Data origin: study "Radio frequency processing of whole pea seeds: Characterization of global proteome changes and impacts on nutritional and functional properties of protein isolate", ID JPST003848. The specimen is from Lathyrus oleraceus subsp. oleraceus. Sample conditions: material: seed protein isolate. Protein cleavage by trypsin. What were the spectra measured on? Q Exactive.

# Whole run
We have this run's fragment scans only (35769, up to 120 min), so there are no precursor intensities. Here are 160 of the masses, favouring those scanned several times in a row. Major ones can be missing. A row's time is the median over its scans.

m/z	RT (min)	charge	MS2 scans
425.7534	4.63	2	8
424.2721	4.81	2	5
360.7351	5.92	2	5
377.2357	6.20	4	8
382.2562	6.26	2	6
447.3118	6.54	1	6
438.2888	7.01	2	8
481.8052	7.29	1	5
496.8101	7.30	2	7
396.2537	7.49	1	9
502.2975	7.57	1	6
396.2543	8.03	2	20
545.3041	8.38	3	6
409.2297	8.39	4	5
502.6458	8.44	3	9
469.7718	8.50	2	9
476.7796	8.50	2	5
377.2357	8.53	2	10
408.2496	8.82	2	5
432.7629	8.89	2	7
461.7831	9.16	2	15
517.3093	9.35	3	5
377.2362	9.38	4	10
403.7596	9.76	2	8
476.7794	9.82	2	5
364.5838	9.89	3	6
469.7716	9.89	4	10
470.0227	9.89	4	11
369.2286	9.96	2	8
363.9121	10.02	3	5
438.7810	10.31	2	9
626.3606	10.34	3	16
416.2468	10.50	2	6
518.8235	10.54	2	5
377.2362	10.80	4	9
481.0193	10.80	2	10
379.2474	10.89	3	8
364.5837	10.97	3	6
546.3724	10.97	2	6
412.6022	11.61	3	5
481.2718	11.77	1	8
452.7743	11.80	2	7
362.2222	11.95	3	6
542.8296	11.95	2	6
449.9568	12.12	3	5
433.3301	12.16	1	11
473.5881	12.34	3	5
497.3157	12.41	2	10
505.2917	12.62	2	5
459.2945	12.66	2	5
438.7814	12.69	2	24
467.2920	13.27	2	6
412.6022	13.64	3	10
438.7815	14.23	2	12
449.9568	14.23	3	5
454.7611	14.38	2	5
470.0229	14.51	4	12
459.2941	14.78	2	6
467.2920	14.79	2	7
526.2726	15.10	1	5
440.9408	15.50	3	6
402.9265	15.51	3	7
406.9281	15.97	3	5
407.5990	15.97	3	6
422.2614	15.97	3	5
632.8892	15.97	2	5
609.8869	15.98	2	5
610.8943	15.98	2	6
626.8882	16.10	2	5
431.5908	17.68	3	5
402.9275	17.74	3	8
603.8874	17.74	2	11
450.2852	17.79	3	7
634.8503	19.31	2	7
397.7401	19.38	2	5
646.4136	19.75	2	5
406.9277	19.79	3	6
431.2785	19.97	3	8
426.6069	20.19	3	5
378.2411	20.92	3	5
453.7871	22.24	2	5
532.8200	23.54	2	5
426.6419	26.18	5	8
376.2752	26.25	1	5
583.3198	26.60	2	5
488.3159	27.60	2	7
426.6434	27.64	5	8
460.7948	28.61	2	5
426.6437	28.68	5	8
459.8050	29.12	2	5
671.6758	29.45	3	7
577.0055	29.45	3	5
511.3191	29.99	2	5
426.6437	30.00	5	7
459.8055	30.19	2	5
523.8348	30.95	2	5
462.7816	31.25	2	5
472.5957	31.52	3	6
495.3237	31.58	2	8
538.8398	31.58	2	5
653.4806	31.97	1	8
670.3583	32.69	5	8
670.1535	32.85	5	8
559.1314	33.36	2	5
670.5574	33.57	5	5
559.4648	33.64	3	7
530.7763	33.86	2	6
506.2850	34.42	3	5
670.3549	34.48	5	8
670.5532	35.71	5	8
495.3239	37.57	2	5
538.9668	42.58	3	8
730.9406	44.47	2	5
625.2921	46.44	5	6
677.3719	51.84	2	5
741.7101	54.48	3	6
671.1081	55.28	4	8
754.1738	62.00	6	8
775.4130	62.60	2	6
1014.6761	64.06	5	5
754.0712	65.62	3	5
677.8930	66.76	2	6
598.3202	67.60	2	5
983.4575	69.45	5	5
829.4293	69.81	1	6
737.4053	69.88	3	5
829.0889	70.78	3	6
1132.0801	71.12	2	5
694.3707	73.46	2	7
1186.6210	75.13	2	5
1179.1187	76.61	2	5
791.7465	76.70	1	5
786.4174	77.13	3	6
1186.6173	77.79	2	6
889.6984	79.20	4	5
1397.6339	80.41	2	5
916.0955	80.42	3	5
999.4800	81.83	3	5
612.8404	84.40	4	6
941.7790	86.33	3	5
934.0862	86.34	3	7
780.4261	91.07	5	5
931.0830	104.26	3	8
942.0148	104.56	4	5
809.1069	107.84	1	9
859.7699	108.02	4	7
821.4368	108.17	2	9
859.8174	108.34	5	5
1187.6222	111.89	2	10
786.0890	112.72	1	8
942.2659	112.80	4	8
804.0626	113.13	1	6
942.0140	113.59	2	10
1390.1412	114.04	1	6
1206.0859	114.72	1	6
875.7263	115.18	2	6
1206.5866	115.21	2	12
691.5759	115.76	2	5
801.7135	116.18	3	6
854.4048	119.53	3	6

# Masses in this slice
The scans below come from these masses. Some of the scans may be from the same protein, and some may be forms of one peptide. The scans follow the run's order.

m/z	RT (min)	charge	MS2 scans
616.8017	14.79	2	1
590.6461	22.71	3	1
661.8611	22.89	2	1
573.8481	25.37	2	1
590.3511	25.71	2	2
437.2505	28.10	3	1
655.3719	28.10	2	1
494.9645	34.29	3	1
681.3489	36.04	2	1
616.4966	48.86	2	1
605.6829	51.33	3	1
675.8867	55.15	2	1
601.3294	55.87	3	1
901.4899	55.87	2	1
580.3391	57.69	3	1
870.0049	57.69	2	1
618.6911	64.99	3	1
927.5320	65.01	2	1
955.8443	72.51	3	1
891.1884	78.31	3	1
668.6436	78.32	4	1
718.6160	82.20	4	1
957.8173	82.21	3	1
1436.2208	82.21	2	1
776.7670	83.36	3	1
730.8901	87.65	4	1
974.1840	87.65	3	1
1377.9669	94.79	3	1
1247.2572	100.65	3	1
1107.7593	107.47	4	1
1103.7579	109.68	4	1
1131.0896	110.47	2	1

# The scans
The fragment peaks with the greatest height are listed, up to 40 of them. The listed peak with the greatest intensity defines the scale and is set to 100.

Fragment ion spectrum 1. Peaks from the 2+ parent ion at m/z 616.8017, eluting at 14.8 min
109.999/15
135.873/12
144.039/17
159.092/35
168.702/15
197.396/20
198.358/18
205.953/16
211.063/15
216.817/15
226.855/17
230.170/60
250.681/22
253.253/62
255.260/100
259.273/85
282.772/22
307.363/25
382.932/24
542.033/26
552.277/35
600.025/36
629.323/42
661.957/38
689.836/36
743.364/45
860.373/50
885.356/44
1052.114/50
Assigned peaks:
m/z 629.323: b7
m/z 743.364: b8 +N
m/z 159.092: W immonium
m/z 230.170: whole tag
Match: (+229.16)-GGGGGGGNWRE
Reliability: possible
From: RRM domain-containing protein (KIW84_074274, A0A9D5A092), if the peptide is right

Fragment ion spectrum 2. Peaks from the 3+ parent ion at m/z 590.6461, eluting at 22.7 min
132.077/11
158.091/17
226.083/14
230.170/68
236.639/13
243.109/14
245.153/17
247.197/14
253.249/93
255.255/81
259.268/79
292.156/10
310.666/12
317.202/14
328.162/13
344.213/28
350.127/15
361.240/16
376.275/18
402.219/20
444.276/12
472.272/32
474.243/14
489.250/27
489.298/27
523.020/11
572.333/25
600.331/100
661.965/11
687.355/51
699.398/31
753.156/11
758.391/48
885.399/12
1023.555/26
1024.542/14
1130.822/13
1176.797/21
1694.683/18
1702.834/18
Assigned peaks:
m/z 474.243: y4
m/z 687.355: y7 +GGV
m/z 758.391: y8 +A
m/z 344.213: b1 +(+229.16)-N
m/z 472.272: b2 +Q
m/z 600.331: b3 +Q
m/z 699.398: b4 +V
m/z 158.091: y1-NH3
m/z 444.276: a2
m/z 572.333: a3
m/z 328.162: internal-QAAG
m/z 230.170: whole tag
Match: (+229.16)-NQQVNQAAGGVNQGR
Reliability: confident
From: RRM domain-containing protein (KIW84_054736, A0A9D5AHU2)

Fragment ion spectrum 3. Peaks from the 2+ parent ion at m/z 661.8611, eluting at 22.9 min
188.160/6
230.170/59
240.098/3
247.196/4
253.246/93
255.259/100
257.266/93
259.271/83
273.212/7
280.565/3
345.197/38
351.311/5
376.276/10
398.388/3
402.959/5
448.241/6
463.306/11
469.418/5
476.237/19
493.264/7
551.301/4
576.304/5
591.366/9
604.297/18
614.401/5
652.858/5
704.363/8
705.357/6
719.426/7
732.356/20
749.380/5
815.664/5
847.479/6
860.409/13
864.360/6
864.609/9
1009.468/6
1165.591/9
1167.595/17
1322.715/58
Assigned peaks:
m/z 376.276: y1 +K(+229.16)
m/z 463.306: y2 +S
m/z 591.366: y3 +Q
m/z 719.426: y4 +Q
m/z 847.479: y5 +Q
m/z 345.197: b1 +(+229.16)-D
m/z 476.237: b2 +M
m/z 604.297: b3 +Q
m/z 732.356: b4 +Q
m/z 860.409: b5 +Q
m/z 448.241: a2
m/z 576.304: a3
m/z 704.363: a4
m/z 652.858: precursor-H2O(2+)
m/z 1322.715: precursor
m/z 230.170: whole tag
Match: (+229.16)-DMQQQSK(+229.16)
Reliability: confident
From: Nascent polypeptide-associated complex subunit alpha-like UBA domain-containing protein (KIW84_014436, A0A9D5GZB1)

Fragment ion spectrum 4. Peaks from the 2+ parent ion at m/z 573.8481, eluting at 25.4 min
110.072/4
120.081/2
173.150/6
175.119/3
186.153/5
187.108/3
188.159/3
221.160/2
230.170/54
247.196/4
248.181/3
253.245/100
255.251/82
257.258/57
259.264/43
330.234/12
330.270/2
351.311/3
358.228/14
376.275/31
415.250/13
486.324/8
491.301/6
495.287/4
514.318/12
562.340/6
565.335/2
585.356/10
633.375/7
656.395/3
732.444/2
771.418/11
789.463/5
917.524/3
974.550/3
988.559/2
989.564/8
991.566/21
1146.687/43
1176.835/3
Assigned peaks:
m/z 376.275: y1 +K(+229.16)
m/z 491.301: y2 +D
m/z 562.340: y3 +A
m/z 633.375: y4 +A
m/z 732.444: y5 +V
m/z 789.463: y6 +G
m/z 358.228: b1 +(+229.16)-Q
m/z 415.250: b2 +G
m/z 514.318: b3 +V
m/z 585.356: b4 +A
m/z 656.395: b5 +A
m/z 771.418: b6 +D
m/z 330.234: a1
m/z 486.324: a3
m/z 565.335: precursor-NH3(2+)
m/z 1146.687: precursor
m/z 230.170: whole tag
Match: (+229.16)-QGVAADK(+229.16)
Reliability: confident
From: Pyrophosphate--fructose 6-phosphate 1-phosphotransferase subunit alpha (PFP-ALPHA, A0A9D4WAF6)

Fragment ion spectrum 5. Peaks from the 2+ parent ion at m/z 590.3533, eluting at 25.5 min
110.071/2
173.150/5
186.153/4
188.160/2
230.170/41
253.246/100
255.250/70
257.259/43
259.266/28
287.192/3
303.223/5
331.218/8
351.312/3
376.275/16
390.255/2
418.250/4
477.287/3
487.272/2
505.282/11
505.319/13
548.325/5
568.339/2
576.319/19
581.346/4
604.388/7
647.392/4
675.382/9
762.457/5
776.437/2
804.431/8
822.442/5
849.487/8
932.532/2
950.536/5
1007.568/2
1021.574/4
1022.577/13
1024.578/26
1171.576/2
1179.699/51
Assigned peaks:
m/z 376.275: y1 +K(+229.16)
m/z 505.319: y2 +E
m/z 604.388: y3 +V
m/z 762.457: y5 +SA
m/z 849.487: y6 +S
m/z 331.218: b1 +(+229.16)-T
m/z 418.250: b2 +S
m/z 505.282: b3 +S
m/z 576.319: b4 +A
m/z 675.382: b5 +V
m/z 804.431: b6 +E
m/z 487.272: b3-H2O
m/z 303.223: a1
m/z 390.255: a2
m/z 477.287: a3
m/z 548.325: a4
m/z 647.392: a5
m/z 776.437: a6
m/z 581.346: precursor-H2O(2+)
m/z 1179.699: precursor
m/z 230.170: whole tag
Match: (+229.16)-TSSAVEK(+229.16)
Reliability: confident
From: Actin-3 (P46258)

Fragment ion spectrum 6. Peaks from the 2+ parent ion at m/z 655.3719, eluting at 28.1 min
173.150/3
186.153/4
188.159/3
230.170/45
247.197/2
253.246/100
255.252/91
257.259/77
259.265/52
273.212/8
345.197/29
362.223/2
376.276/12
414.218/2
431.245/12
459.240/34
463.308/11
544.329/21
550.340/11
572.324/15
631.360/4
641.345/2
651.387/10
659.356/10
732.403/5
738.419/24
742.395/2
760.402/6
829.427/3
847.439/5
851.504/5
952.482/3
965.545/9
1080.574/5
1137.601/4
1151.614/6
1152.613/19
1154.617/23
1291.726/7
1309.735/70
Assigned peaks:
m/z 376.276: y1 +K(+229.16)
m/z 463.308: y2 +S
m/z 550.340: y3 +S
m/z 651.387: y4 +T
m/z 738.419: y5 +S
m/z 851.504: y6 +I
m/z 965.545: y7 +N
m/z 345.197: b1 +(+229.16)-D
m/z 459.240: b2 +N
m/z 572.324: b3 +I
m/z 659.356: b4 +S
m/z 760.402: b5 +T
m/z 847.439: b6 +S
m/z 641.345: b4-H2O
m/z 742.395: b5-H2O
m/z 829.427: b6-H2O
m/z 431.245: a2
m/z 544.329: a3
m/z 631.360: a4
m/z 1309.735: precursor
m/z 230.170: whole tag
Match: (+229.16)-DNISTSSK(+229.16)
Reliability: confident
From: C2.6 protein (C2.6, Q0WX62)

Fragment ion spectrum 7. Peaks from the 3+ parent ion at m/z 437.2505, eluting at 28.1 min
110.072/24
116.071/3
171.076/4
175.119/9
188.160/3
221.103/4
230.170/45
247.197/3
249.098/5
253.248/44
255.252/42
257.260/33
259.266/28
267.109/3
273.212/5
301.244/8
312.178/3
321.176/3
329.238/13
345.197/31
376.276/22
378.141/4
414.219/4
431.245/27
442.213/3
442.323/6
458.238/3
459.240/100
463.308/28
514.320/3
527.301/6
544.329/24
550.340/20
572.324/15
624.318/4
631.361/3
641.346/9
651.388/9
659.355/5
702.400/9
Same neutral mass as scan 6, at another charge and at about the same time. Recurring here: scan 6's b1, b2, b3, b4, y1, y2, y3 and y4.
Assigned peaks:
m/z 376.276: y1 +K(+229.16)
m/z 463.308: y2 +S
m/z 550.340: y3 +S
m/z 651.388: y4 +T
m/z 345.197: b1 +(+229.16)-D
m/z 459.240: b2 +N
m/z 572.324: b3 +I
m/z 659.355: b4 +S
m/z 442.213: b2-NH3
m/z 641.346: b4-H2O
m/z 544.329: a3
m/z 631.361: a4
m/z 431.245: precursor-H2O(3+)
m/z 230.170: whole tag
Match: (+229.16)-DNISTSSK(+229.16)
Reliability: confident
From: C2.6 protein (C2.6, Q0WX62)

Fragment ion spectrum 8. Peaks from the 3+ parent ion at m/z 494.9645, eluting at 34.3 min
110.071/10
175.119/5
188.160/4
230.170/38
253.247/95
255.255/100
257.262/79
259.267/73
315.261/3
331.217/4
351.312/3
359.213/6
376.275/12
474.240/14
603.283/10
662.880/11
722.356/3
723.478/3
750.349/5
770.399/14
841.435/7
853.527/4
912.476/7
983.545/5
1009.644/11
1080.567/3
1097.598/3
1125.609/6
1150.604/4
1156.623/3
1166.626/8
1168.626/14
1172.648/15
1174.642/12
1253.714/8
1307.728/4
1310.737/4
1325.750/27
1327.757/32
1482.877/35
Assigned peaks: no assignments
Match: no peptide assigned

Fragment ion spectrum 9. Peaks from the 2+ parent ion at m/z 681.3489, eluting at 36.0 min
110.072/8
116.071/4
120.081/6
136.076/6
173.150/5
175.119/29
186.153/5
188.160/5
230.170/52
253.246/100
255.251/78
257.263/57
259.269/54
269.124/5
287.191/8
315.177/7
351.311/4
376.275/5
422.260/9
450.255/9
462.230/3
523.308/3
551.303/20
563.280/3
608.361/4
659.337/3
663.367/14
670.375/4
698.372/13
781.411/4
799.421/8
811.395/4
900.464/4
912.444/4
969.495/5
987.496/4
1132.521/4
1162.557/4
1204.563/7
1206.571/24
Assigned peaks:
m/z 175.119: y1 +R
m/z 462.230: y4 +SAE
m/z 563.280: y5 +T
m/z 811.395: y7 +FT
m/z 912.444: y8 +T
m/z 287.191: b1 +(+229.16)-G
m/z 450.255: b2 +Y
m/z 551.303: b3 +T
m/z 698.372: b4 +F
m/z 799.421: b5 +T
m/z 900.464: b6 +T
m/z 987.496: b7 +S
m/z 781.411: b5-H2O
m/z 969.495: b7-H2O
m/z 422.260: a2
m/z 523.308: a3
m/z 670.375: a4
m/z 120.081: F immonium
m/z 136.076: Y immonium
m/z 230.170: whole tag
Match: (+229.16)-GYTFTTSAER
Reliability: confident
From: Actin-3 (P46258)

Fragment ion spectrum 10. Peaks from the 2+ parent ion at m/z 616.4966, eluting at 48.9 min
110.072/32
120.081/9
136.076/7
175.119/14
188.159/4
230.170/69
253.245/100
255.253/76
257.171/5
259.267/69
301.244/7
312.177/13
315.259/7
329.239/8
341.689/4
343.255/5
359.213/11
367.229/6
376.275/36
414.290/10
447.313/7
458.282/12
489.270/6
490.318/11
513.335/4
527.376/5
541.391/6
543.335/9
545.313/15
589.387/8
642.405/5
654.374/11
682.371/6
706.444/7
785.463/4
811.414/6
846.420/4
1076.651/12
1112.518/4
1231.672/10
Assigned peaks: no assignments
Match: no reliable match

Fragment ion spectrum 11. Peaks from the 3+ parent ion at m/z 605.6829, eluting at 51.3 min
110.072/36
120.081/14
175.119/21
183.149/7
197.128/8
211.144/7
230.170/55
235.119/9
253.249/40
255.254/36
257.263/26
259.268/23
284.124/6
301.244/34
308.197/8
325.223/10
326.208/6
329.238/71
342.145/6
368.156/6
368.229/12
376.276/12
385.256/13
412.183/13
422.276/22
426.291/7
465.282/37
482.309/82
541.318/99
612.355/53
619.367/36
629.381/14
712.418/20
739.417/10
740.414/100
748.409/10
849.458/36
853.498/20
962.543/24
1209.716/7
Assigned peaks:
m/z 175.119: y1 +R
m/z 385.256: y3 +PI
m/z 482.309: y4 +P
m/z 619.367: y5 +H
m/z 748.409: y6 +E
m/z 849.458: y7 +T
m/z 962.543: y8 +I
m/z 329.238: b1 +(+229.16)-V
m/z 426.291: b2 +P
m/z 541.318: b3 +D
m/z 612.355: b4 +A
m/z 740.414: b5 +Q
m/z 853.498: b6 +I
m/z 368.229: y3-NH3
m/z 465.282: y4-NH3
m/z 301.244: a1
m/z 712.418: a5
m/z 183.149: internal-PI-CO
m/z 211.144: internal-PI
m/z 235.119: internal-HP
m/z 284.124: internal-PDA
m/z 308.197: internal-PPI
m/z 368.156: internal-TEH
m/z 412.183: internal-PDAQ
m/z 110.072: H immonium
m/z 230.170: whole tag
Match: (+229.16)-VPDAQIITEHPPIR
Reliability: confident
From: Pyrophosphate--fructose 6-phosphate 1-phosphotransferase subunit alpha (PFP-ALPHA, A0A9D4WAF6)

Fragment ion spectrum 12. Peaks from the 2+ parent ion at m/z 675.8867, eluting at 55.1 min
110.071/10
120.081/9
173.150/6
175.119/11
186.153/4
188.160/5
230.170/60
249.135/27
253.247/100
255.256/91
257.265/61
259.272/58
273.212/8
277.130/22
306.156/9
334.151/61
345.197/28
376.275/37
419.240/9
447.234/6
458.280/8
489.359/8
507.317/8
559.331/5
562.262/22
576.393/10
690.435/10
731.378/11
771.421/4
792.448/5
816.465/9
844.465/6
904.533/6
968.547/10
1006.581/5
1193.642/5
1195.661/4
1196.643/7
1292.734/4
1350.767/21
Assigned peaks:
m/z 376.275: y1 +K(+229.16)
m/z 507.317: y2 +M
m/z 792.448: y5 +DGL
m/z 1006.581: y7 +LT
m/z 345.197: b1 +(+229.16)-D
m/z 458.280: b2 +L
m/z 559.331: b3 +T
m/z 731.378: b5 +DG
m/z 844.465: b6 +L
m/z 816.465: a6
m/z 1350.767: precursor
m/z 230.170: whole tag
Match: (+229.16)-DLTDGLMK(+229.16)
Reliability: probable
From: Actin-3 (P46258)

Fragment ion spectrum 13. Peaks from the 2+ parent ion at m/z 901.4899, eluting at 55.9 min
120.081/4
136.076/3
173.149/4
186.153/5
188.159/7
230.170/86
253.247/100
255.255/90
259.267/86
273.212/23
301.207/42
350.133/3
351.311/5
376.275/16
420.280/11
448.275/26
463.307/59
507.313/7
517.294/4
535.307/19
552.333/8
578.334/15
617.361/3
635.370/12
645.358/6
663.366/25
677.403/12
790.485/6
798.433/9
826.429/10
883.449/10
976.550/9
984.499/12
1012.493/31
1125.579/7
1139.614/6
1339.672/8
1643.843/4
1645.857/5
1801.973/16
Assigned peaks:
m/z 376.275: y1 +K(+229.16)
m/z 463.307: y2 +S
m/z 578.334: y3 +D
m/z 677.403: y4 +V
m/z 790.485: y5 +I
m/z 976.550: y7 +GE
m/z 1139.614: y8 +Y
m/z 301.207: b1 +(+229.16)-A
m/z 448.275: b2 +F
m/z 535.307: b3 +S
m/z 663.366: b4 +Q
m/z 826.429: b5 +Y
m/z 883.449: b6 +G
m/z 1012.493: b7 +E
m/z 1125.579: b8 +I
m/z 1339.672: b10 +VD
m/z 517.294: b3-H2O
m/z 645.358: b4-H2O
m/z 273.212: a1
m/z 420.280: a2
m/z 507.313: a3
m/z 635.370: a4
m/z 798.433: a5
m/z 984.499: a7
m/z 1801.973: precursor
m/z 350.133: internal-YGE
m/z 120.081: F immonium
m/z 136.076: Y immonium
m/z 230.170: whole tag
Match: (+229.16)-AFSQYGEIVDSK(+229.16)
Reliability: confident
From: RRM domain-containing protein (KIW84_074274, A0A9D5A092)

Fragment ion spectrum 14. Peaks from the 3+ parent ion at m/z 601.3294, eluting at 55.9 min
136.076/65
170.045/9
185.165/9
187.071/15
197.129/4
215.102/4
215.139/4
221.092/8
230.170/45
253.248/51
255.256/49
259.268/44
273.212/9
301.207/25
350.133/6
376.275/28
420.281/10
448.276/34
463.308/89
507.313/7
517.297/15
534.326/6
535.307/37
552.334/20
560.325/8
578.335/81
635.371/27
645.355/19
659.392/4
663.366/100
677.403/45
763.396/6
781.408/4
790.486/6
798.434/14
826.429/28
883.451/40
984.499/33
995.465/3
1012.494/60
The same neutral mass as scan 13, in a different charge state and at about the same time. The peaks in common include scan 13's b5, b6, b7, y1, y2, y3, y4 and y5.
Assigned peaks:
m/z 376.275: y1 +K(+229.16)
m/z 463.308: y2 +S
m/z 578.335: y3 +D
m/z 677.403: y4 +V
m/z 790.486: y5 +I
m/z 301.207: b1 +(+229.16)-A
m/z 448.276: b2 +F
m/z 535.307: b3 +S
m/z 663.366: b4 +Q
m/z 826.429: b5 +Y
m/z 883.451: b6 +G
m/z 1012.494: b7 +E
m/z 560.325: y3-H2O
m/z 659.392: y4-H2O
m/z 517.297: b3-H2O
m/z 645.355: b4-H2O
m/z 995.465: b7-NH3
m/z 273.212: a1
m/z 420.281: a2
m/z 507.313: a3
m/z 635.371: a4
m/z 798.434: a5
m/z 984.499: a7
m/z 187.071: internal-GE
m/z 215.102: internal-VD
m/z 221.092: internal-YG
m/z 350.133: internal-YGE
m/z 136.076: Y immonium
m/z 230.170: whole tag
Match: (+229.16)-AFSQYGEIVDSK(+229.16)
Reliability: confident
From: RRM domain-containing protein (KIW84_074274, A0A9D5A092)

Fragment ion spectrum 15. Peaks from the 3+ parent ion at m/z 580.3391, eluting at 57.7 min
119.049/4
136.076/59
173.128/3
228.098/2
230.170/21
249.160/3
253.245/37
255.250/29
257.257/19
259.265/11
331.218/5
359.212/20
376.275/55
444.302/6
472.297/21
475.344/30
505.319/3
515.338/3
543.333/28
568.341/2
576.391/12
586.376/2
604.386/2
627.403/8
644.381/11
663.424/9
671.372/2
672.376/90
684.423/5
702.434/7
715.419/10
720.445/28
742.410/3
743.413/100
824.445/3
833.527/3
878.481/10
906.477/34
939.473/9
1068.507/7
Assigned peaks:
m/z 376.275: y1 +K(+229.16)
m/z 475.344: y2 +V
m/z 576.391: y3 +T
m/z 663.424: y4 +S
m/z 720.445: y5 +G
m/z 833.527: y6 +L
m/z 359.212: b1 +(+229.16)-E
m/z 472.297: b2 +I
m/z 543.333: b3 +A
m/z 672.376: b4 +E
m/z 743.413: b5 +A
m/z 906.477: b6 +Y
m/z 702.434: y5-H2O
m/z 331.218: a1
m/z 444.302: a2
m/z 515.338: a3
m/z 644.381: a4
m/z 715.419: a5
m/z 878.481: a6
m/z 136.076: Y immonium
m/z 230.170: whole tag
Match: (+229.16)-EIAEAYLGSTVK(+229.16)
Reliability: confident
From: Heat shock cognate 70 kDa protein 2 (KIW84_035581, A0A9D4Y1I9)

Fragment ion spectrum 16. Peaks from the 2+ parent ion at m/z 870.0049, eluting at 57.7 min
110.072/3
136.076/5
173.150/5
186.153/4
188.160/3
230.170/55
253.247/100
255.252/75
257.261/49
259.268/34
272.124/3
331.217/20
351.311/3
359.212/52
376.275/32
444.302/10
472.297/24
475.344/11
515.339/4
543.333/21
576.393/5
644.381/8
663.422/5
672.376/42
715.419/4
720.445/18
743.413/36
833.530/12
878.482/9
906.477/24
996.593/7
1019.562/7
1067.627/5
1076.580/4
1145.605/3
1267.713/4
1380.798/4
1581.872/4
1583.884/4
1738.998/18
Same neutral mass as scan 15, in a different charge state and at about the same time. Recurring here: scan 15's b5, b6, y1, y2, y3, y4, y5 and y6.
Assigned peaks:
m/z 376.275: y1 +K(+229.16)
m/z 475.344: y2 +V
m/z 576.393: y3 +T
m/z 663.422: y4 +S
m/z 720.445: y5 +G
m/z 833.530: y6 +L
m/z 996.593: y7 +Y
m/z 1067.627: y8 +A
m/z 1267.713: y10 +AE
m/z 1380.798: y11 +I
m/z 359.212: b1 +(+229.16)-E
m/z 472.297: b2 +I
m/z 543.333: b3 +A
m/z 672.376: b4 +E
m/z 743.413: b5 +A
m/z 906.477: b6 +Y
m/z 1019.562: b7 +L
m/z 1076.580: b8 +G
m/z 1145.605: b9-H2O
m/z 331.217: a1
m/z 444.302: a2
m/z 515.339: a3
m/z 644.381: a4
m/z 715.419: a5
m/z 878.482: a6
m/z 1738.998: precursor
m/z 272.124: internal-AEA
m/z 136.076: Y immonium
m/z 230.170: whole tag
Match: (+229.16)-EIAEAYLGSTVK(+229.16)
Reliability: confident
From: Heat shock cognate 70 kDa protein 2 (KIW84_035581, A0A9D4Y1I9)

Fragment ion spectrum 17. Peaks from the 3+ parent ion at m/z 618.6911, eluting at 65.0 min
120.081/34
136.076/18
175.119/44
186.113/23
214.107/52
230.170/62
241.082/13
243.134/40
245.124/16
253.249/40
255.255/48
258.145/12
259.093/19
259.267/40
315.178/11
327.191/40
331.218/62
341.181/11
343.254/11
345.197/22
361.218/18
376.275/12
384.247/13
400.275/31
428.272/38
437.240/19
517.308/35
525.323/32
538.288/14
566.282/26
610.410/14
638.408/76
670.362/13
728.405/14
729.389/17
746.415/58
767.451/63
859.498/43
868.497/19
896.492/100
Assigned peaks:
m/z 175.119: y1 +R
m/z 361.218: y3 +VS
m/z 517.308: y5 +GV
m/z 746.415: y7 +QT
m/z 859.498: y8 +I
m/z 331.218: b1 +(+229.16)-T
m/z 428.272: b2 +P
m/z 525.323: b3 +P
m/z 638.408: b4 +I
m/z 767.451: b5 +E
m/z 896.492: b6 +E
m/z 245.124: y2-NH3
m/z 728.405: y7-H2O
m/z 729.389: y7-NH3
m/z 400.275: a2
m/z 610.410: a4
m/z 868.497: a6
m/z 241.082: internal-EE-H2O
m/z 243.134: internal-IE
m/z 258.145: internal-TGV
m/z 259.093: internal-EE
m/z 437.240: internal-PPIE
m/z 566.282: internal-PPIEE
m/z 230.170: whole tag
Match: (+229.16)-TPPIEEVIQTGVVSR
Reliability: confident
From: Importin subunit alpha (KIW84_064111, A0A9D5A8N7)

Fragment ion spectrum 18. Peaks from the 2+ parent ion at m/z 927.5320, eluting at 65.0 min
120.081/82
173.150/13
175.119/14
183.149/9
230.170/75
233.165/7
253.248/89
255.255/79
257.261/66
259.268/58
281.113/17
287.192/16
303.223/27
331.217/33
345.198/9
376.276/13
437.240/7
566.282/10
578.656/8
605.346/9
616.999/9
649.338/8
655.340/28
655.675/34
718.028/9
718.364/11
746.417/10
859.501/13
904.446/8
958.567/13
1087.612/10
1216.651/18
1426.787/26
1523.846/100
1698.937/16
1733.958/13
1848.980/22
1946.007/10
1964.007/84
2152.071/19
The same neutral mass as scan 17, at another charge and at about the same time. Shared peaks include that scan's b1, y1, y7 and y8.
Assigned peaks:
m/z 175.119: y1 +R
m/z 746.417: y7
m/z 859.501: y8 +I
m/z 958.567: y9 +V
m/z 1087.612: y10 +E
m/z 1216.651: y11 +E
m/z 1426.787: y13 +PI
m/z 1523.846: y14 +P
m/z 331.217: b1 +(+229.16)-T
m/z 303.223: a1
m/z 437.240: internal-PPIE
m/z 566.282: internal-PPIEE
m/z 230.170: whole tag
Match: (+229.16)-TPPIEEVIQTGVVSR
Reliability: confident
From: Importin subunit alpha (KIW84_064111, A0A9D5A8N7)

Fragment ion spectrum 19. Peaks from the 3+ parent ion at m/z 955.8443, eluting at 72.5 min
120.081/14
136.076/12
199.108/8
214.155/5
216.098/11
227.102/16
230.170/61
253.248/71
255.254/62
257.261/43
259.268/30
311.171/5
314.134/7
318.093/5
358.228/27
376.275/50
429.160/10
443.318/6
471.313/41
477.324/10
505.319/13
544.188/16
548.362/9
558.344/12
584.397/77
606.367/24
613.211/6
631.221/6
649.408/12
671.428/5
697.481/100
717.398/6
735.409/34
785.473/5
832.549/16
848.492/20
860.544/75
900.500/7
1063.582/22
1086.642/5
Assigned peaks:
m/z 376.275: y1 +K(+229.16)
m/z 505.319: y2 +E
m/z 606.367: y3 +T
m/z 735.409: y4 +E
m/z 848.492: y5 +I
m/z 1063.582: y7 +SQ
m/z 358.228: b1 +(+229.16)-Q
m/z 471.313: b2 +L
m/z 584.397: b3 +L
m/z 697.481: b4 +L
m/z 860.544: b5 +Y
m/z 1086.642: b7 +PE
m/z 717.398: y4-H2O
m/z 443.318: a2
m/z 832.549: a5
m/z 199.108: internal-PE-CO
m/z 216.098: internal-SQ
m/z 227.102: internal-PE
m/z 314.134: internal-PES
m/z 318.093: internal-SDD
m/z 429.160: internal-PESD
m/z 544.188: internal-PESDD
m/z 631.221: internal-PESDDS
m/z 136.076: Y immonium
m/z 230.170: whole tag
Match: (+229.16)-QLLLYPESDDSAQLSQIETEK(+229.16)
Reliability: confident
From: Pyrophosphate--fructose 6-phosphate 1-phosphotransferase subunit alpha (PFP-ALPHA, A0A9D4WAF6)

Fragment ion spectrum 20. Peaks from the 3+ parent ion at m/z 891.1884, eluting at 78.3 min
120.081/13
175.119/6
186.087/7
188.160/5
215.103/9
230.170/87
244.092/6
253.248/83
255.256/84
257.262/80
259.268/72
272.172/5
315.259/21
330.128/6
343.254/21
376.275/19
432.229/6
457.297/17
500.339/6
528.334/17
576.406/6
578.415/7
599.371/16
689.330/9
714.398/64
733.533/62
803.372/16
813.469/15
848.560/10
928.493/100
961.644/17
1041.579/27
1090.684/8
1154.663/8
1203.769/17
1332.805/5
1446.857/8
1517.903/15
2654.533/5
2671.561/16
Assigned peaks:
m/z 376.275: y1 +K(+229.16)
m/z 733.533: y2 +K(+229.16)
m/z 848.560: y3 +D
m/z 961.644: y4 +L
m/z 1090.684: y5 +E
m/z 1203.769: y6 +L
m/z 1332.805: y7 +E
m/z 1446.857: y8 +N
m/z 1517.903: y9 +A
m/z 343.254: b1 +(+229.16)-I
m/z 457.297: b2 +N
m/z 528.334: b3 +A
m/z 599.371: b4 +A
m/z 714.398: b5 +D
m/z 813.469: b6 +V
m/z 928.493: b7 +D
m/z 1041.579: b8 +I
m/z 1154.663: b9 +I
m/z 315.259: a1
m/z 500.339: a3
m/z 2671.561: precursor
m/z 186.087: internal-NA
m/z 215.103: internal-DV
m/z 244.092: internal-NE
m/z 330.128: internal-DVD
m/z 230.170: whole tag
Match: (+229.16)-INAADVDIIANELELDK(+229.16)K(+229.16)
Reliability: confident
From: Nascent polypeptide-associated complex subunit alpha-like UBA domain-containing protein (KIW84_014436, A0A9D5GZB1)

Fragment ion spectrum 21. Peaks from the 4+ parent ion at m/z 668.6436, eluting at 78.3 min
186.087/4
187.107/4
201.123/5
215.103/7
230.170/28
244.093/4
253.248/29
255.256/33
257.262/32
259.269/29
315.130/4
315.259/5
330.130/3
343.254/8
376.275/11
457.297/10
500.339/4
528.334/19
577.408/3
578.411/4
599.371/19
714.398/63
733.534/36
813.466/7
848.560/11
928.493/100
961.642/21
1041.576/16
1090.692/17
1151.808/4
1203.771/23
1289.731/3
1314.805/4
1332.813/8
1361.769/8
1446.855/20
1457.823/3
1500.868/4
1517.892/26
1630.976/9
The same neutral mass as scan 20, at another charge and at about the same time. The peaks in common include scan 20's y2, y3, y4, y5, y6, y7, y8 and y9.
Assigned peaks:
m/z 376.275: y1 +K(+229.16)
m/z 733.534: y2 +K(+229.16)
m/z 848.560: y3 +D
m/z 961.642: y4 +L
m/z 1090.692: y5 +E
m/z 1203.771: y6 +L
m/z 1332.813: y7 +E
m/z 1446.855: y8 +N
m/z 1517.892: y9 +A
m/z 1630.976: y10 +I
m/z 343.254: b1 +(+229.16)-I
m/z 457.297: b2 +N
m/z 528.334: b3 +A
m/z 599.371: b4 +A
m/z 714.398: b5 +D
m/z 813.466: b6 +V
m/z 928.493: b7 +D
m/z 1041.576: b8 +I
m/z 1314.805: y7-H2O
m/z 1500.868: y9-NH3
m/z 315.259: a1
m/z 500.339: a3
m/z 186.087: internal-NA
m/z 187.107: internal-DV-CO
m/z 215.103: internal-DV
m/z 244.093: internal-NE
m/z 315.130: internal-ANE
m/z 330.130: internal-DVD
m/z 230.170: whole tag
Match: (+229.16)-INAADVDIIANELELDK(+229.16)K(+229.16)
Reliability: confident
From: Nascent polypeptide-associated complex subunit alpha-like UBA domain-containing protein (KIW84_014436, A0A9D5GZB1)

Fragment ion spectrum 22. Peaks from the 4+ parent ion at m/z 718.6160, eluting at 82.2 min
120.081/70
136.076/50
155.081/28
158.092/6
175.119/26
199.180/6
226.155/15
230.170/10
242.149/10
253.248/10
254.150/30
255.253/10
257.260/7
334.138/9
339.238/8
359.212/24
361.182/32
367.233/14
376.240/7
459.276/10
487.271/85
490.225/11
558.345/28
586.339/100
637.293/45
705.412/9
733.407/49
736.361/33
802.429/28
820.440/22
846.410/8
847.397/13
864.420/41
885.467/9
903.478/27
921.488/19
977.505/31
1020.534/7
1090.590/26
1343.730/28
Assigned peaks:
m/z 175.119: y1 +R
m/z 361.182: y3 +GE
m/z 490.225: y4 +E
m/z 637.293: y5 +F
m/z 736.361: y6 +V
m/z 864.420: y7 +Q
m/z 977.505: y8 +I
m/z 1090.590: y9 +L
m/z 1343.730: y12 +PGV
m/z 359.212: b1 +(+229.16)-E
m/z 487.271: b2 +Q
m/z 586.339: b3 +V
m/z 733.407: b4 +F
m/z 820.440: b5 +S
m/z 921.488: b6 +T
m/z 158.092: y1-NH3
m/z 846.410: y7-H2O
m/z 847.397: y7-NH3
m/z 802.429: b5-H2O
m/z 903.478: b6-H2O
m/z 459.276: a2
m/z 558.345: a3
m/z 705.412: a4
m/z 155.081: internal-PG
m/z 242.149: internal-IQ
m/z 254.150: internal-PGV
m/z 334.138: internal-FEG
m/z 367.233: internal-PGVL
m/z 120.081: F immonium
m/z 136.076: Y immonium
m/z 230.170: whole tag
Match: (+229.16)-EQVFSTYSDNQPGVLIQVFEGER
Reliability: confident
From: Heat shock cognate 70 kDa protein 2 (KIW84_035581, A0A9D4Y1I9)

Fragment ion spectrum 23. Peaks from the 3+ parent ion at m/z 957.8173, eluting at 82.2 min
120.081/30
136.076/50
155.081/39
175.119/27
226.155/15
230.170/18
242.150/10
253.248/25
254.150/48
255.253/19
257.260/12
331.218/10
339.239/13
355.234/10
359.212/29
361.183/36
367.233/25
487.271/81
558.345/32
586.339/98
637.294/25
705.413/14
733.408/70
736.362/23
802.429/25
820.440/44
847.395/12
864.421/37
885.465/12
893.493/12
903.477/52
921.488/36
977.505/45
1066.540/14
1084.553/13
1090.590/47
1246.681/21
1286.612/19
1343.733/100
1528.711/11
The same neutral mass as scan 22, at another charge and at about the same time. The peaks in common include scan 22's y1, y3, y5, y6, y7, y8, y9 and y12.
Assigned peaks:
m/z 175.119: y1 +R
m/z 361.183: y3 +GE
m/z 637.294: y5 +FE
m/z 736.362: y6 +V
m/z 864.421: y7 +Q
m/z 977.505: y8 +I
m/z 1090.590: y9 +L
m/z 1246.681: y11 +GV
m/z 1343.733: y12 +P
m/z 359.212: b1 +(+229.16)-E
m/z 487.271: b2 +Q
m/z 586.339: b3 +V
m/z 733.408: b4 +F
m/z 820.440: b5 +S
m/z 921.488: b6 +T
m/z 1084.553: b7 +Y
m/z 1286.612: b9 +SD
m/z 1528.711: b11 +NQ
m/z 847.395: y7-NH3
m/z 802.429: b5-H2O
m/z 903.477: b6-H2O
m/z 1066.540: b7-H2O
m/z 331.218: a1
m/z 558.345: a3
m/z 705.413: a4
m/z 893.493: a6
m/z 155.081: internal-PG
m/z 242.150: internal-IQ
m/z 254.150: internal-PGV
m/z 355.234: internal-LIQ
m/z 367.233: internal-PGVL
m/z 120.081: F immonium
m/z 136.076: Y immonium
m/z 230.170: whole tag
Match: (+229.16)-EQVFSTYSDNQPGVLIQVFEGER
Reliability: confident
From: Heat shock cognate 70 kDa protein 2 (KIW84_035581, A0A9D4Y1I9)

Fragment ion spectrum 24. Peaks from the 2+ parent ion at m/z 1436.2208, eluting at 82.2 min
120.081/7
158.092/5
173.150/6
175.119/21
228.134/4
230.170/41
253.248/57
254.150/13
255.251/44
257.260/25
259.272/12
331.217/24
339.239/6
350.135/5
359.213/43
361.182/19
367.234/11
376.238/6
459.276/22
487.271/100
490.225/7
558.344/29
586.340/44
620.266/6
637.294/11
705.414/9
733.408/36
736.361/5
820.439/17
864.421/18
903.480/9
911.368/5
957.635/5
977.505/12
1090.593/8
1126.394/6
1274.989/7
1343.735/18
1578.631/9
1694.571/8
Same neutral mass as scan 23, in a different charge state and at about the same time. Recurring here: scan 23's y1, y3, y5, y6, y7, y8, y9 and y12.
Assigned peaks:
m/z 175.119: y1 +R
m/z 361.182: y3 +GE
m/z 490.225: y4 +E
m/z 637.294: y5 +F
m/z 736.361: y6 +V
m/z 864.421: y7 +Q
m/z 977.505: y8 +I
m/z 1090.593: y9 +L
m/z 1343.735: y12 +PGV
m/z 359.213: b1 +(+229.16)-E
m/z 487.271: b2 +Q
m/z 586.340: b3 +V
m/z 733.408: b4 +F
m/z 820.439: b5 +S
m/z 158.092: y1-NH3
m/z 620.266: y5-NH3
m/z 903.480: b6-H2O
m/z 331.217: a1
m/z 459.276: a2
m/z 558.344: a3
m/z 705.414: a4
m/z 228.134: internal-QV
m/z 254.150: internal-PGV
m/z 367.234: internal-PGVL
m/z 120.081: F immonium
m/z 230.170: whole tag
Match: (+229.16)-EQVFSTYSDNQPGVLIQVFEGER
Reliability: confident
From: Heat shock cognate 70 kDa protein 2 (KIW84_035581, A0A9D4Y1I9)

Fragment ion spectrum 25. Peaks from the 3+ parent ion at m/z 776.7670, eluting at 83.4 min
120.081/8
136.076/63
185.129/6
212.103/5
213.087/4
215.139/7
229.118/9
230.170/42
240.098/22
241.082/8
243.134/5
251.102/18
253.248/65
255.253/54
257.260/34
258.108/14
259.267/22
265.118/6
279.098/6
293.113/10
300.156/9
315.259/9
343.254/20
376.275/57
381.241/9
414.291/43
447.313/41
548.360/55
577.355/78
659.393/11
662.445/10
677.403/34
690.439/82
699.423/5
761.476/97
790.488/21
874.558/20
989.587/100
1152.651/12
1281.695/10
Assigned peaks:
m/z 376.275: y1 +K(+229.16)
m/z 447.313: y2 +A
m/z 548.360: y3 +T
m/z 677.403: y4 +E
m/z 790.488: y5 +L
m/z 343.254: b1 +(+229.16)-L
m/z 414.291: b2 +A
m/z 577.355: b3 +Y
m/z 690.439: b4 +I
m/z 761.476: b5 +A
m/z 874.558: b6 +L
m/z 989.587: b7 +D
m/z 1152.651: b8 +Y
m/z 1281.695: b9 +E
m/z 659.393: y4-H2O
m/z 315.259: a1
m/z 662.445: a4
m/z 185.129: internal-IA
m/z 215.139: internal-EL-CO
m/z 229.118: internal-LD
m/z 240.098: internal-EQ-H2O
m/z 243.134: internal-EL
m/z 251.102: internal-DY-CO
m/z 258.108: internal-EQ
m/z 265.118: internal-YE-CO
m/z 279.098: internal-DY
m/z 293.113: internal-YE
m/z 300.156: internal-ALD
m/z 136.076: Y immonium
m/z 230.170: whole tag
Match: (+229.16)-LAYIALDYEQELETAK(+229.16)
Reliability: confident
From: Actin-3 (P46258)

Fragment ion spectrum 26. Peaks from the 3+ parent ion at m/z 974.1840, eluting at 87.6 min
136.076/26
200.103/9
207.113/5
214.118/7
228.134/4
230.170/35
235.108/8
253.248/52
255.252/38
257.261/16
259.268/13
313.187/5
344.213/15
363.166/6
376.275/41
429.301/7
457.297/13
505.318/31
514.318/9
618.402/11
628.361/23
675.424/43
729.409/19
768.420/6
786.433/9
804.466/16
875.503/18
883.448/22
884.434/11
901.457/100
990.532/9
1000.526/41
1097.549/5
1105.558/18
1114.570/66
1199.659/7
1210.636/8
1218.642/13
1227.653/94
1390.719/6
Assigned peaks:
m/z 376.275: y1 +K(+229.16)
m/z 505.318: y2 +E
m/z 618.402: y3 +L
m/z 675.424: y4 +G
m/z 804.466: y5 +E
m/z 875.503: y6 +A
m/z 990.532: y7 +D
m/z 1105.558: y8 +D
m/z 1218.642: y9 +I
m/z 344.213: b1 +(+229.16)-N
m/z 457.297: b2 +I
m/z 514.318: b3 +G
m/z 628.361: b4 +N
m/z 729.409: b5 +T
m/z 786.433: b6 +G
m/z 901.457: b7 +D
m/z 1000.526: b8 +V
m/z 1114.570: b9 +N
m/z 1227.653: b10 +L
m/z 1390.719: b11 +Y
m/z 768.420: b6-H2O
m/z 883.448: b7-H2O
m/z 884.434: b7-NH3
m/z 1097.549: b9-NH3
m/z 1210.636: b10-NH3
m/z 429.301: a2
m/z 1199.659: a10
m/z 200.103: internal-AQ
m/z 207.113: internal-YA-CO
m/z 214.118: internal-VN
m/z 228.134: internal-NL
m/z 235.108: internal-YA
m/z 313.187: internal-AQL
m/z 363.166: internal-YAQ
m/z 136.076: Y immonium
m/z 230.170: whole tag
Match: (+229.16)-NIGNTGDVNLYAQLIDDAEGLEK(+229.16)
Reliability: confident
From: Importin subunit alpha (KIW84_064111, A0A9D5A8N7)

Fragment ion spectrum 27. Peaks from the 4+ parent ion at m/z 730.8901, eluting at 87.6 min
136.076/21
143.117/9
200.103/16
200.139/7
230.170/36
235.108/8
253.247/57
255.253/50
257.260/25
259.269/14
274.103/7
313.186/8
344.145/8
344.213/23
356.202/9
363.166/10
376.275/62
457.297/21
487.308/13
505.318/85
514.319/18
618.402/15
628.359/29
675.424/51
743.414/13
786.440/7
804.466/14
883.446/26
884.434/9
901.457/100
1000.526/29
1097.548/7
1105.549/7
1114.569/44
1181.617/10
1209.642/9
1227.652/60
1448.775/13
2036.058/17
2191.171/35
Same neutral mass as scan 26, in a different charge state and at about the same time. Shared peaks include that scan's b9, b10, y1, y2, y3, y4, y5 and y8.
Assigned peaks:
m/z 376.275: y1 +K(+229.16)
m/z 505.318: y2 +E
m/z 618.402: y3 +L
m/z 675.424: y4 +G
m/z 804.466: y5 +E
m/z 1105.549: y8 +DDA
m/z 344.213: b1 +(+229.16)-N
m/z 457.297: b2 +I
m/z 514.319: b3 +G
m/z 628.359: b4 +N
m/z 901.457: b7 +TGD
m/z 1000.526: b8 +V
m/z 1114.569: b9 +N
m/z 1227.652: b10 +L
m/z 487.308: y2-H2O
m/z 883.446: b7-H2O
m/z 884.434: b7-NH3
m/z 1097.548: b9-NH3
m/z 1209.642: b10-H2O
m/z 200.103: internal-AQ
m/z 235.108: internal-YA
m/z 274.103: internal-TGD
m/z 313.186: internal-AQL
m/z 344.145: internal-IDD
m/z 363.166: internal-YAQ
m/z 136.076: Y immonium
m/z 230.170: whole tag
Match: (+229.16)-NIGNTGDVNLYAQLIDDAEGLEK(+229.16)
Reliability: confident
From: Importin subunit alpha (KIW84_064111, A0A9D5A8N7)

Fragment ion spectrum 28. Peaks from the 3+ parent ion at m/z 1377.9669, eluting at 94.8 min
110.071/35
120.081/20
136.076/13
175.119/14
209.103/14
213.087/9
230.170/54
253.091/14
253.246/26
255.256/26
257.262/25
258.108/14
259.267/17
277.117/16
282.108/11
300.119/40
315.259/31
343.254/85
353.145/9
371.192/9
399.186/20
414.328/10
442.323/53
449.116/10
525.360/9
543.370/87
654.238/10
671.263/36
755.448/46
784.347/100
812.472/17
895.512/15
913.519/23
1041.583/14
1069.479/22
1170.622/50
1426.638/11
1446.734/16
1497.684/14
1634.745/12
Assigned peaks:
m/z 175.119: y1 +R
m/z 671.263: y5
m/z 784.347: y6 +L
m/z 1069.479: y9 +GID
m/z 1426.638: y12 +EEV
m/z 1497.684: y13 +A
m/z 343.254: b1 +[+229.1629]-L
m/z 442.323: b2 +V
m/z 543.370: b3 +T
m/z 755.448: b5 +PD
m/z 812.472: b6 +G
m/z 913.519: b7 +T
m/z 1041.583: b8 +Q
m/z 1170.622: b9 +E
m/z 1446.734: b11 +FE
m/z 654.238: y5-NH3
m/z 525.360: b3-H2O
m/z 895.512: b7-H2O
m/z 315.259: a1
m/z 414.328: a2
m/z 209.103: internal-HA
m/z 213.087: internal-PD
m/z 253.091: internal-DH
m/z 258.108: internal-QE
m/z 277.117: internal-EF
m/z 282.108: internal-PSD-H2O
m/z 300.119: internal-PSD
m/z 399.186: internal-PSDV
m/z 449.116: internal-C[+45.9877]PSD
m/z 110.071: H immonium
m/z 120.081: F immonium
m/z 136.076: Y immonium
m/z 230.170: whole tag
Match: [+229.1629]-LVTPDGTQEFEC[+45.9877]PSDVYILDHAEEVGIDLPYSC[+45.9877]R
Reliability: probable
From: Ferredoxin-1, chloroplastic (PETF, P09911)

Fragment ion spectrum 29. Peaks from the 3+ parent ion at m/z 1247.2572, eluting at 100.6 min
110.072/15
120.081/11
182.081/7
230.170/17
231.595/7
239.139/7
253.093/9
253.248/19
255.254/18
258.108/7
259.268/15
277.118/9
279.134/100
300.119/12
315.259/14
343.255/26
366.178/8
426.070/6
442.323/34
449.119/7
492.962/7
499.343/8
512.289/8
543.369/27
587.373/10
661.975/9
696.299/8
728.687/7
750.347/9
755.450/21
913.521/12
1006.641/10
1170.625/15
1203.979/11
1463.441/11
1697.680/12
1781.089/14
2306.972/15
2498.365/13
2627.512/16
Against scan 28, the neutral mass is about 392.13 Da lighter. Recurring here: that scan's b1, b2, b3, b5, b7 and b9. Moved by the same mass: scan 28's y5 to 279.134 (y2 here).
Assigned peaks:
m/z 182.081: y1 +Y
m/z 279.134: y2 +P
m/z 343.255: b1 +[+229.1629]-L
m/z 442.323: b2 +V
m/z 543.369: b3 +T
m/z 755.450: b5 +PD
m/z 913.521: b7 +GT
m/z 1170.625: b9 +QE
m/z 315.259: a1
m/z 253.093: internal-DH
m/z 258.108: internal-QE
m/z 277.118: internal-EF
m/z 300.119: internal-PSD
m/z 366.178: internal-LDH
m/z 449.119: internal-C[+45.9877]PSD
m/z 110.072: H immonium
m/z 120.081: F immonium
m/z 230.170: whole tag
Match: [+229.1629]-LVTPDGTQEFEC[+45.9877]PSDVYILDHAEEVGIDLPY
Reliability: probable
From: Ferredoxin-1, chloroplastic (PETF, P09911)

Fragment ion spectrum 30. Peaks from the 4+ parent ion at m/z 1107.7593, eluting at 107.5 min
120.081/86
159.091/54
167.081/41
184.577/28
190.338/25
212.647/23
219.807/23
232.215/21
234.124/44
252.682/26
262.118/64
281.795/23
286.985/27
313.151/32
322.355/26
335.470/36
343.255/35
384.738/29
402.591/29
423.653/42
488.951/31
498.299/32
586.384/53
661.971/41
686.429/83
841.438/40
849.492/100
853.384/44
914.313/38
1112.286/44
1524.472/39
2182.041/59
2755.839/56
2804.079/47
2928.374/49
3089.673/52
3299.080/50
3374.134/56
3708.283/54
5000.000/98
Assigned peaks:
m/z 853.384: y8
m/z 343.255: b1 +(+229.16)-I
m/z 686.429: b4 +LET
m/z 849.492: b5 +Y
m/z 262.118: y2-H2O
m/z 313.151: internal-PTGG
m/z 120.081: F immonium
m/z 159.091: W immonium
Match: (+229.16)-ILETYWLEEDDETM(+15.99)PTGEGFNFGGSEVPSVPTGGFNFN
Reliability: possible
From: Importin subunit alpha (KIW84_030624, A0A9D5AWG7), if the peptide is right

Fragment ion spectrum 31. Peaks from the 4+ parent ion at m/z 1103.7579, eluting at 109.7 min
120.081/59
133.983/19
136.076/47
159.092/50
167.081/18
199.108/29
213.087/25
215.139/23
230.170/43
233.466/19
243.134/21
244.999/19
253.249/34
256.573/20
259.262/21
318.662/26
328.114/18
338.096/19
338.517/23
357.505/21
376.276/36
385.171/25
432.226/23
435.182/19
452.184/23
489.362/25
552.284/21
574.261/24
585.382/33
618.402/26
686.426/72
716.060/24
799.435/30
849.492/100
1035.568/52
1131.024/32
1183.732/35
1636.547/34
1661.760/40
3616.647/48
Assigned peaks:
m/z 585.382: b3 +(+229.16)-ILE
m/z 686.426: b4 +T
m/z 849.492: b5 +Y
m/z 1035.568: b6 +W
m/z 385.171: internal-PTGE
m/z 574.261: internal-PTGGFN
m/z 120.081: F immonium
m/z 136.076: Y immonium
m/z 159.092: W immonium
m/z 230.170: whole tag
Match: (+229.16)-ILETYWLEEDDETMPTGEGFNFGGSEVPSVPTGGFNFN
Reliability: possible
From: Importin subunit alpha (KIW84_030624, A0A9D5AWG7), if the peptide is right

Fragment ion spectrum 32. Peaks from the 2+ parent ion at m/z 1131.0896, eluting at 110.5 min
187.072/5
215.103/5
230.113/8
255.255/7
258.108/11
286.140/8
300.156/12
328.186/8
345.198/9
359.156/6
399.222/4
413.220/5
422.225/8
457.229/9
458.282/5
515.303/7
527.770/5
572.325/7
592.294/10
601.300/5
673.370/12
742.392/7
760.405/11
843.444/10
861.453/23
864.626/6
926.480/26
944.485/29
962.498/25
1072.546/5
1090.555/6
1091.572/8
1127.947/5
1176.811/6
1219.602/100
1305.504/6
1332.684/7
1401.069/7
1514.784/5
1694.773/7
Assigned peaks:
m/z 345.198: b1 +(+229.16)-D
m/z 458.282: b2 +L
m/z 515.303: b3 +G
m/z 572.325: b4 +G
m/z 673.370: b5 +T
m/z 760.405: b6 +S
m/z 861.453: b7 +T
m/z 962.498: b8 +T
m/z 1090.555: b9 +Q
m/z 1219.602: b10 +E
m/z 1332.684: b11 +I
m/z 300.156: y3-NH3
m/z 742.392: b6-H2O
m/z 843.444: b7-H2O
m/z 944.485: b8-H2O
m/z 1072.546: b9-H2O
m/z 187.072: internal-DA
m/z 215.103: internal-VD
m/z 230.113: internal-TQ
m/z 258.108: internal-QE
m/z 286.140: internal-VDA
m/z 328.186: internal-IVD
m/z 359.156: internal-TQE
m/z 399.222: internal-IVDA
m/z 457.229: internal-EIVD
Match: (+229.16)-DLGGTSTTQEIVDAVIDALN
Reliability: confident
From: a variant or close relative of Isocitrate dehydrogenase (NAD(+)) idh1 (KIW84_043148, A0A9D5ANQ3)

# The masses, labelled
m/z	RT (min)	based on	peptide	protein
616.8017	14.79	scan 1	(+229.16)-GGGGGGGNWRE (uncertain)	RRM domain-containing protein (A0A9D5A092), if the peptide is right
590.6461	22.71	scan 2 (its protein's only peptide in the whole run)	(+229.16)-NQQVNQAAGGVNQGR	RRM domain-containing protein (A0A9D5AHU2) (rests on one peptide)
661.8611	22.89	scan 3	(+229.16)-DMQQQSK(+229.16)	Nascent polypeptide-associated complex subunit alpha-like UBA domain-containing protein (A0A9D5GZB1)
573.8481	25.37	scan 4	(+229.16)-QGVAADK(+229.16)	PFP-ALPHA
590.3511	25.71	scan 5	(+229.16)-TSSAVEK(+229.16)	Actin-3 (P46258)
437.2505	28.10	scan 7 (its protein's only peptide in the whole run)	(+229.16)-DNISTSSK(+229.16)	C2.6 (rests on one peptide)
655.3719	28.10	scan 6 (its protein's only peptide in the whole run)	(+229.16)-DNISTSSK(+229.16)	C2.6 (rests on one peptide)
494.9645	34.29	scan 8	no label	-
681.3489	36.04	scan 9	(+229.16)-GYTFTTSAER	Actin-3 (P46258)
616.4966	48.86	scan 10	no label	-
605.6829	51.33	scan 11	(+229.16)-VPDAQIITEHPPIR	PFP-ALPHA
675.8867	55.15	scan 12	(+229.16)-DLTDGLMK(+229.16)	Actin-3 (P46258)
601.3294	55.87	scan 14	(+229.16)-AFSQYGEIVDSK(+229.16)	RRM domain-containing protein (A0A9D5A092)
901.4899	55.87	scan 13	(+229.16)-AFSQYGEIVDSK(+229.16)	RRM domain-containing protein (A0A9D5A092)
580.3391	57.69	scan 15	(+229.16)-EIAEAYLGSTVK(+229.16)	Heat shock cognate 70 kDa protein 2 (A0A9D4Y1I9)
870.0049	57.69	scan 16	(+229.16)-EIAEAYLGSTVK(+229.16)	Heat shock cognate 70 kDa protein 2 (A0A9D4Y1I9)
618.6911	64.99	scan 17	(+229.16)-TPPIEEVIQTGVVSR	Importin subunit alpha (A0A9D5A8N7)
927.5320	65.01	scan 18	(+229.16)-TPPIEEVIQTGVVSR	Importin subunit alpha (A0A9D5A8N7)
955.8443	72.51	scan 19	(+229.16)-QLLLYPESDDSAQLSQIETEK(+229.16)	PFP-ALPHA
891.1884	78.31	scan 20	(+229.16)-INAADVDIIANELELDK(+229.16)K(+229.16)	Nascent polypeptide-associated complex subunit alpha-like UBA domain-containing protein (A0A9D5GZB1)
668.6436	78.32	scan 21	(+229.16)-INAADVDIIANELELDK(+229.16)K(+229.16)	Nascent polypeptide-associated complex subunit alpha-like UBA domain-containing protein (A0A9D5GZB1)
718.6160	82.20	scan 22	(+229.16)-EQVFSTYSDNQPGVLIQVFEGER	Heat shock cognate 70 kDa protein 2 (A0A9D4Y1I9)
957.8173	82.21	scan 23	(+229.16)-EQVFSTYSDNQPGVLIQVFEGER	Heat shock cognate 70 kDa protein 2 (A0A9D4Y1I9)
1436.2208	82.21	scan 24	(+229.16)-EQVFSTYSDNQPGVLIQVFEGER	Heat shock cognate 70 kDa protein 2 (A0A9D4Y1I9)
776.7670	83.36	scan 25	(+229.16)-LAYIALDYEQELETAK(+229.16)	Actin-3 (P46258)
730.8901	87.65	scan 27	(+229.16)-NIGNTGDVNLYAQLIDDAEGLEK(+229.16)	Importin subunit alpha (A0A9D5A8N7)
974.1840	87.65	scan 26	(+229.16)-NIGNTGDVNLYAQLIDDAEGLEK(+229.16)	Importin subunit alpha (A0A9D5A8N7)
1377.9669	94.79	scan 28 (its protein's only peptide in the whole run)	[+229.1629]-LVTPDGTQEFEC[+45.9877]PSDVYILDHAEEVGIDLPYSC[+45.9877]R	PETF (rests on one peptide)
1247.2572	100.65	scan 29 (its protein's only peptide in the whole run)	[+229.1629]-LVTPDGTQEFEC[+45.9877]PSDVYILDHAEEVGIDLPY	PETF (rests on one peptide)
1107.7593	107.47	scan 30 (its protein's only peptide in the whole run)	(+229.16)-ILETYWLEEDDETM(+15.99)PTGEGFNFGGSEVPSVPTGGFNFN (uncertain)	Importin subunit alpha (A0A9D5AWG7), if the peptide is right (rests on one peptide)
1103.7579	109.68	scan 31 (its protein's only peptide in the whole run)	(+229.16)-ILETYWLEEDDETMPTGEGFNFGGSEVPSVPTGGFNFN (uncertain)	Importin subunit alpha (A0A9D5AWG7), if the peptide is right (rests on one peptide)
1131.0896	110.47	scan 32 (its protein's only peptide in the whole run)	(+229.16)-DLGGTSTTQEIVDAVIDALN	a variant or close relative of Isocitrate dehydrogenase (NAD(+)) idh1 (A0A9D5ANQ3) (rests on one peptide)

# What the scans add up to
- Scans 3, 20 and 21: 2 peptides of Nascent polypeptide-associated complex subunit alpha-like UBA domain-containing protein (KIW84_014436, A0A9D5GZB1). These scans cover residues 16-22 and 71-88 of its 110 residues.
- Scans 4, 11 and 19: 3 peptides of Pyrophosphate--fructose 6-phosphate 1-phosphotransferase subunit alpha (PFP-ALPHA, A0A9D4WAF6). These scans cover residues 75-88, 348-354 and 377-397 of its 616 residues.
- Scans 5, 9, 12 and 25: 4 peptides of Actin-3 (P46258). These scans cover residues 186-193, 199-208 and 218-240 of its 377 residues.
- Scans 15, 16, 22, 23 and 24: 2 peptides of Heat shock cognate 70 kDa protein 2 (KIW84_035581, A0A9D4Y1I9). These scans cover residues 133-144 and 431-453 of its 647 residues.
- Scans 17, 18, 26 and 27: 2 peptides of Importin subunit alpha (KIW84_064111, A0A9D5A8N7). These scans cover residues 106-120 and 449-471 of its 532 residues.
- Scans 28 and 29: 2 peptides of Ferredoxin-1, chloroplastic (PETF, P09911). These scans cover residues 59-92 of its 149 residues.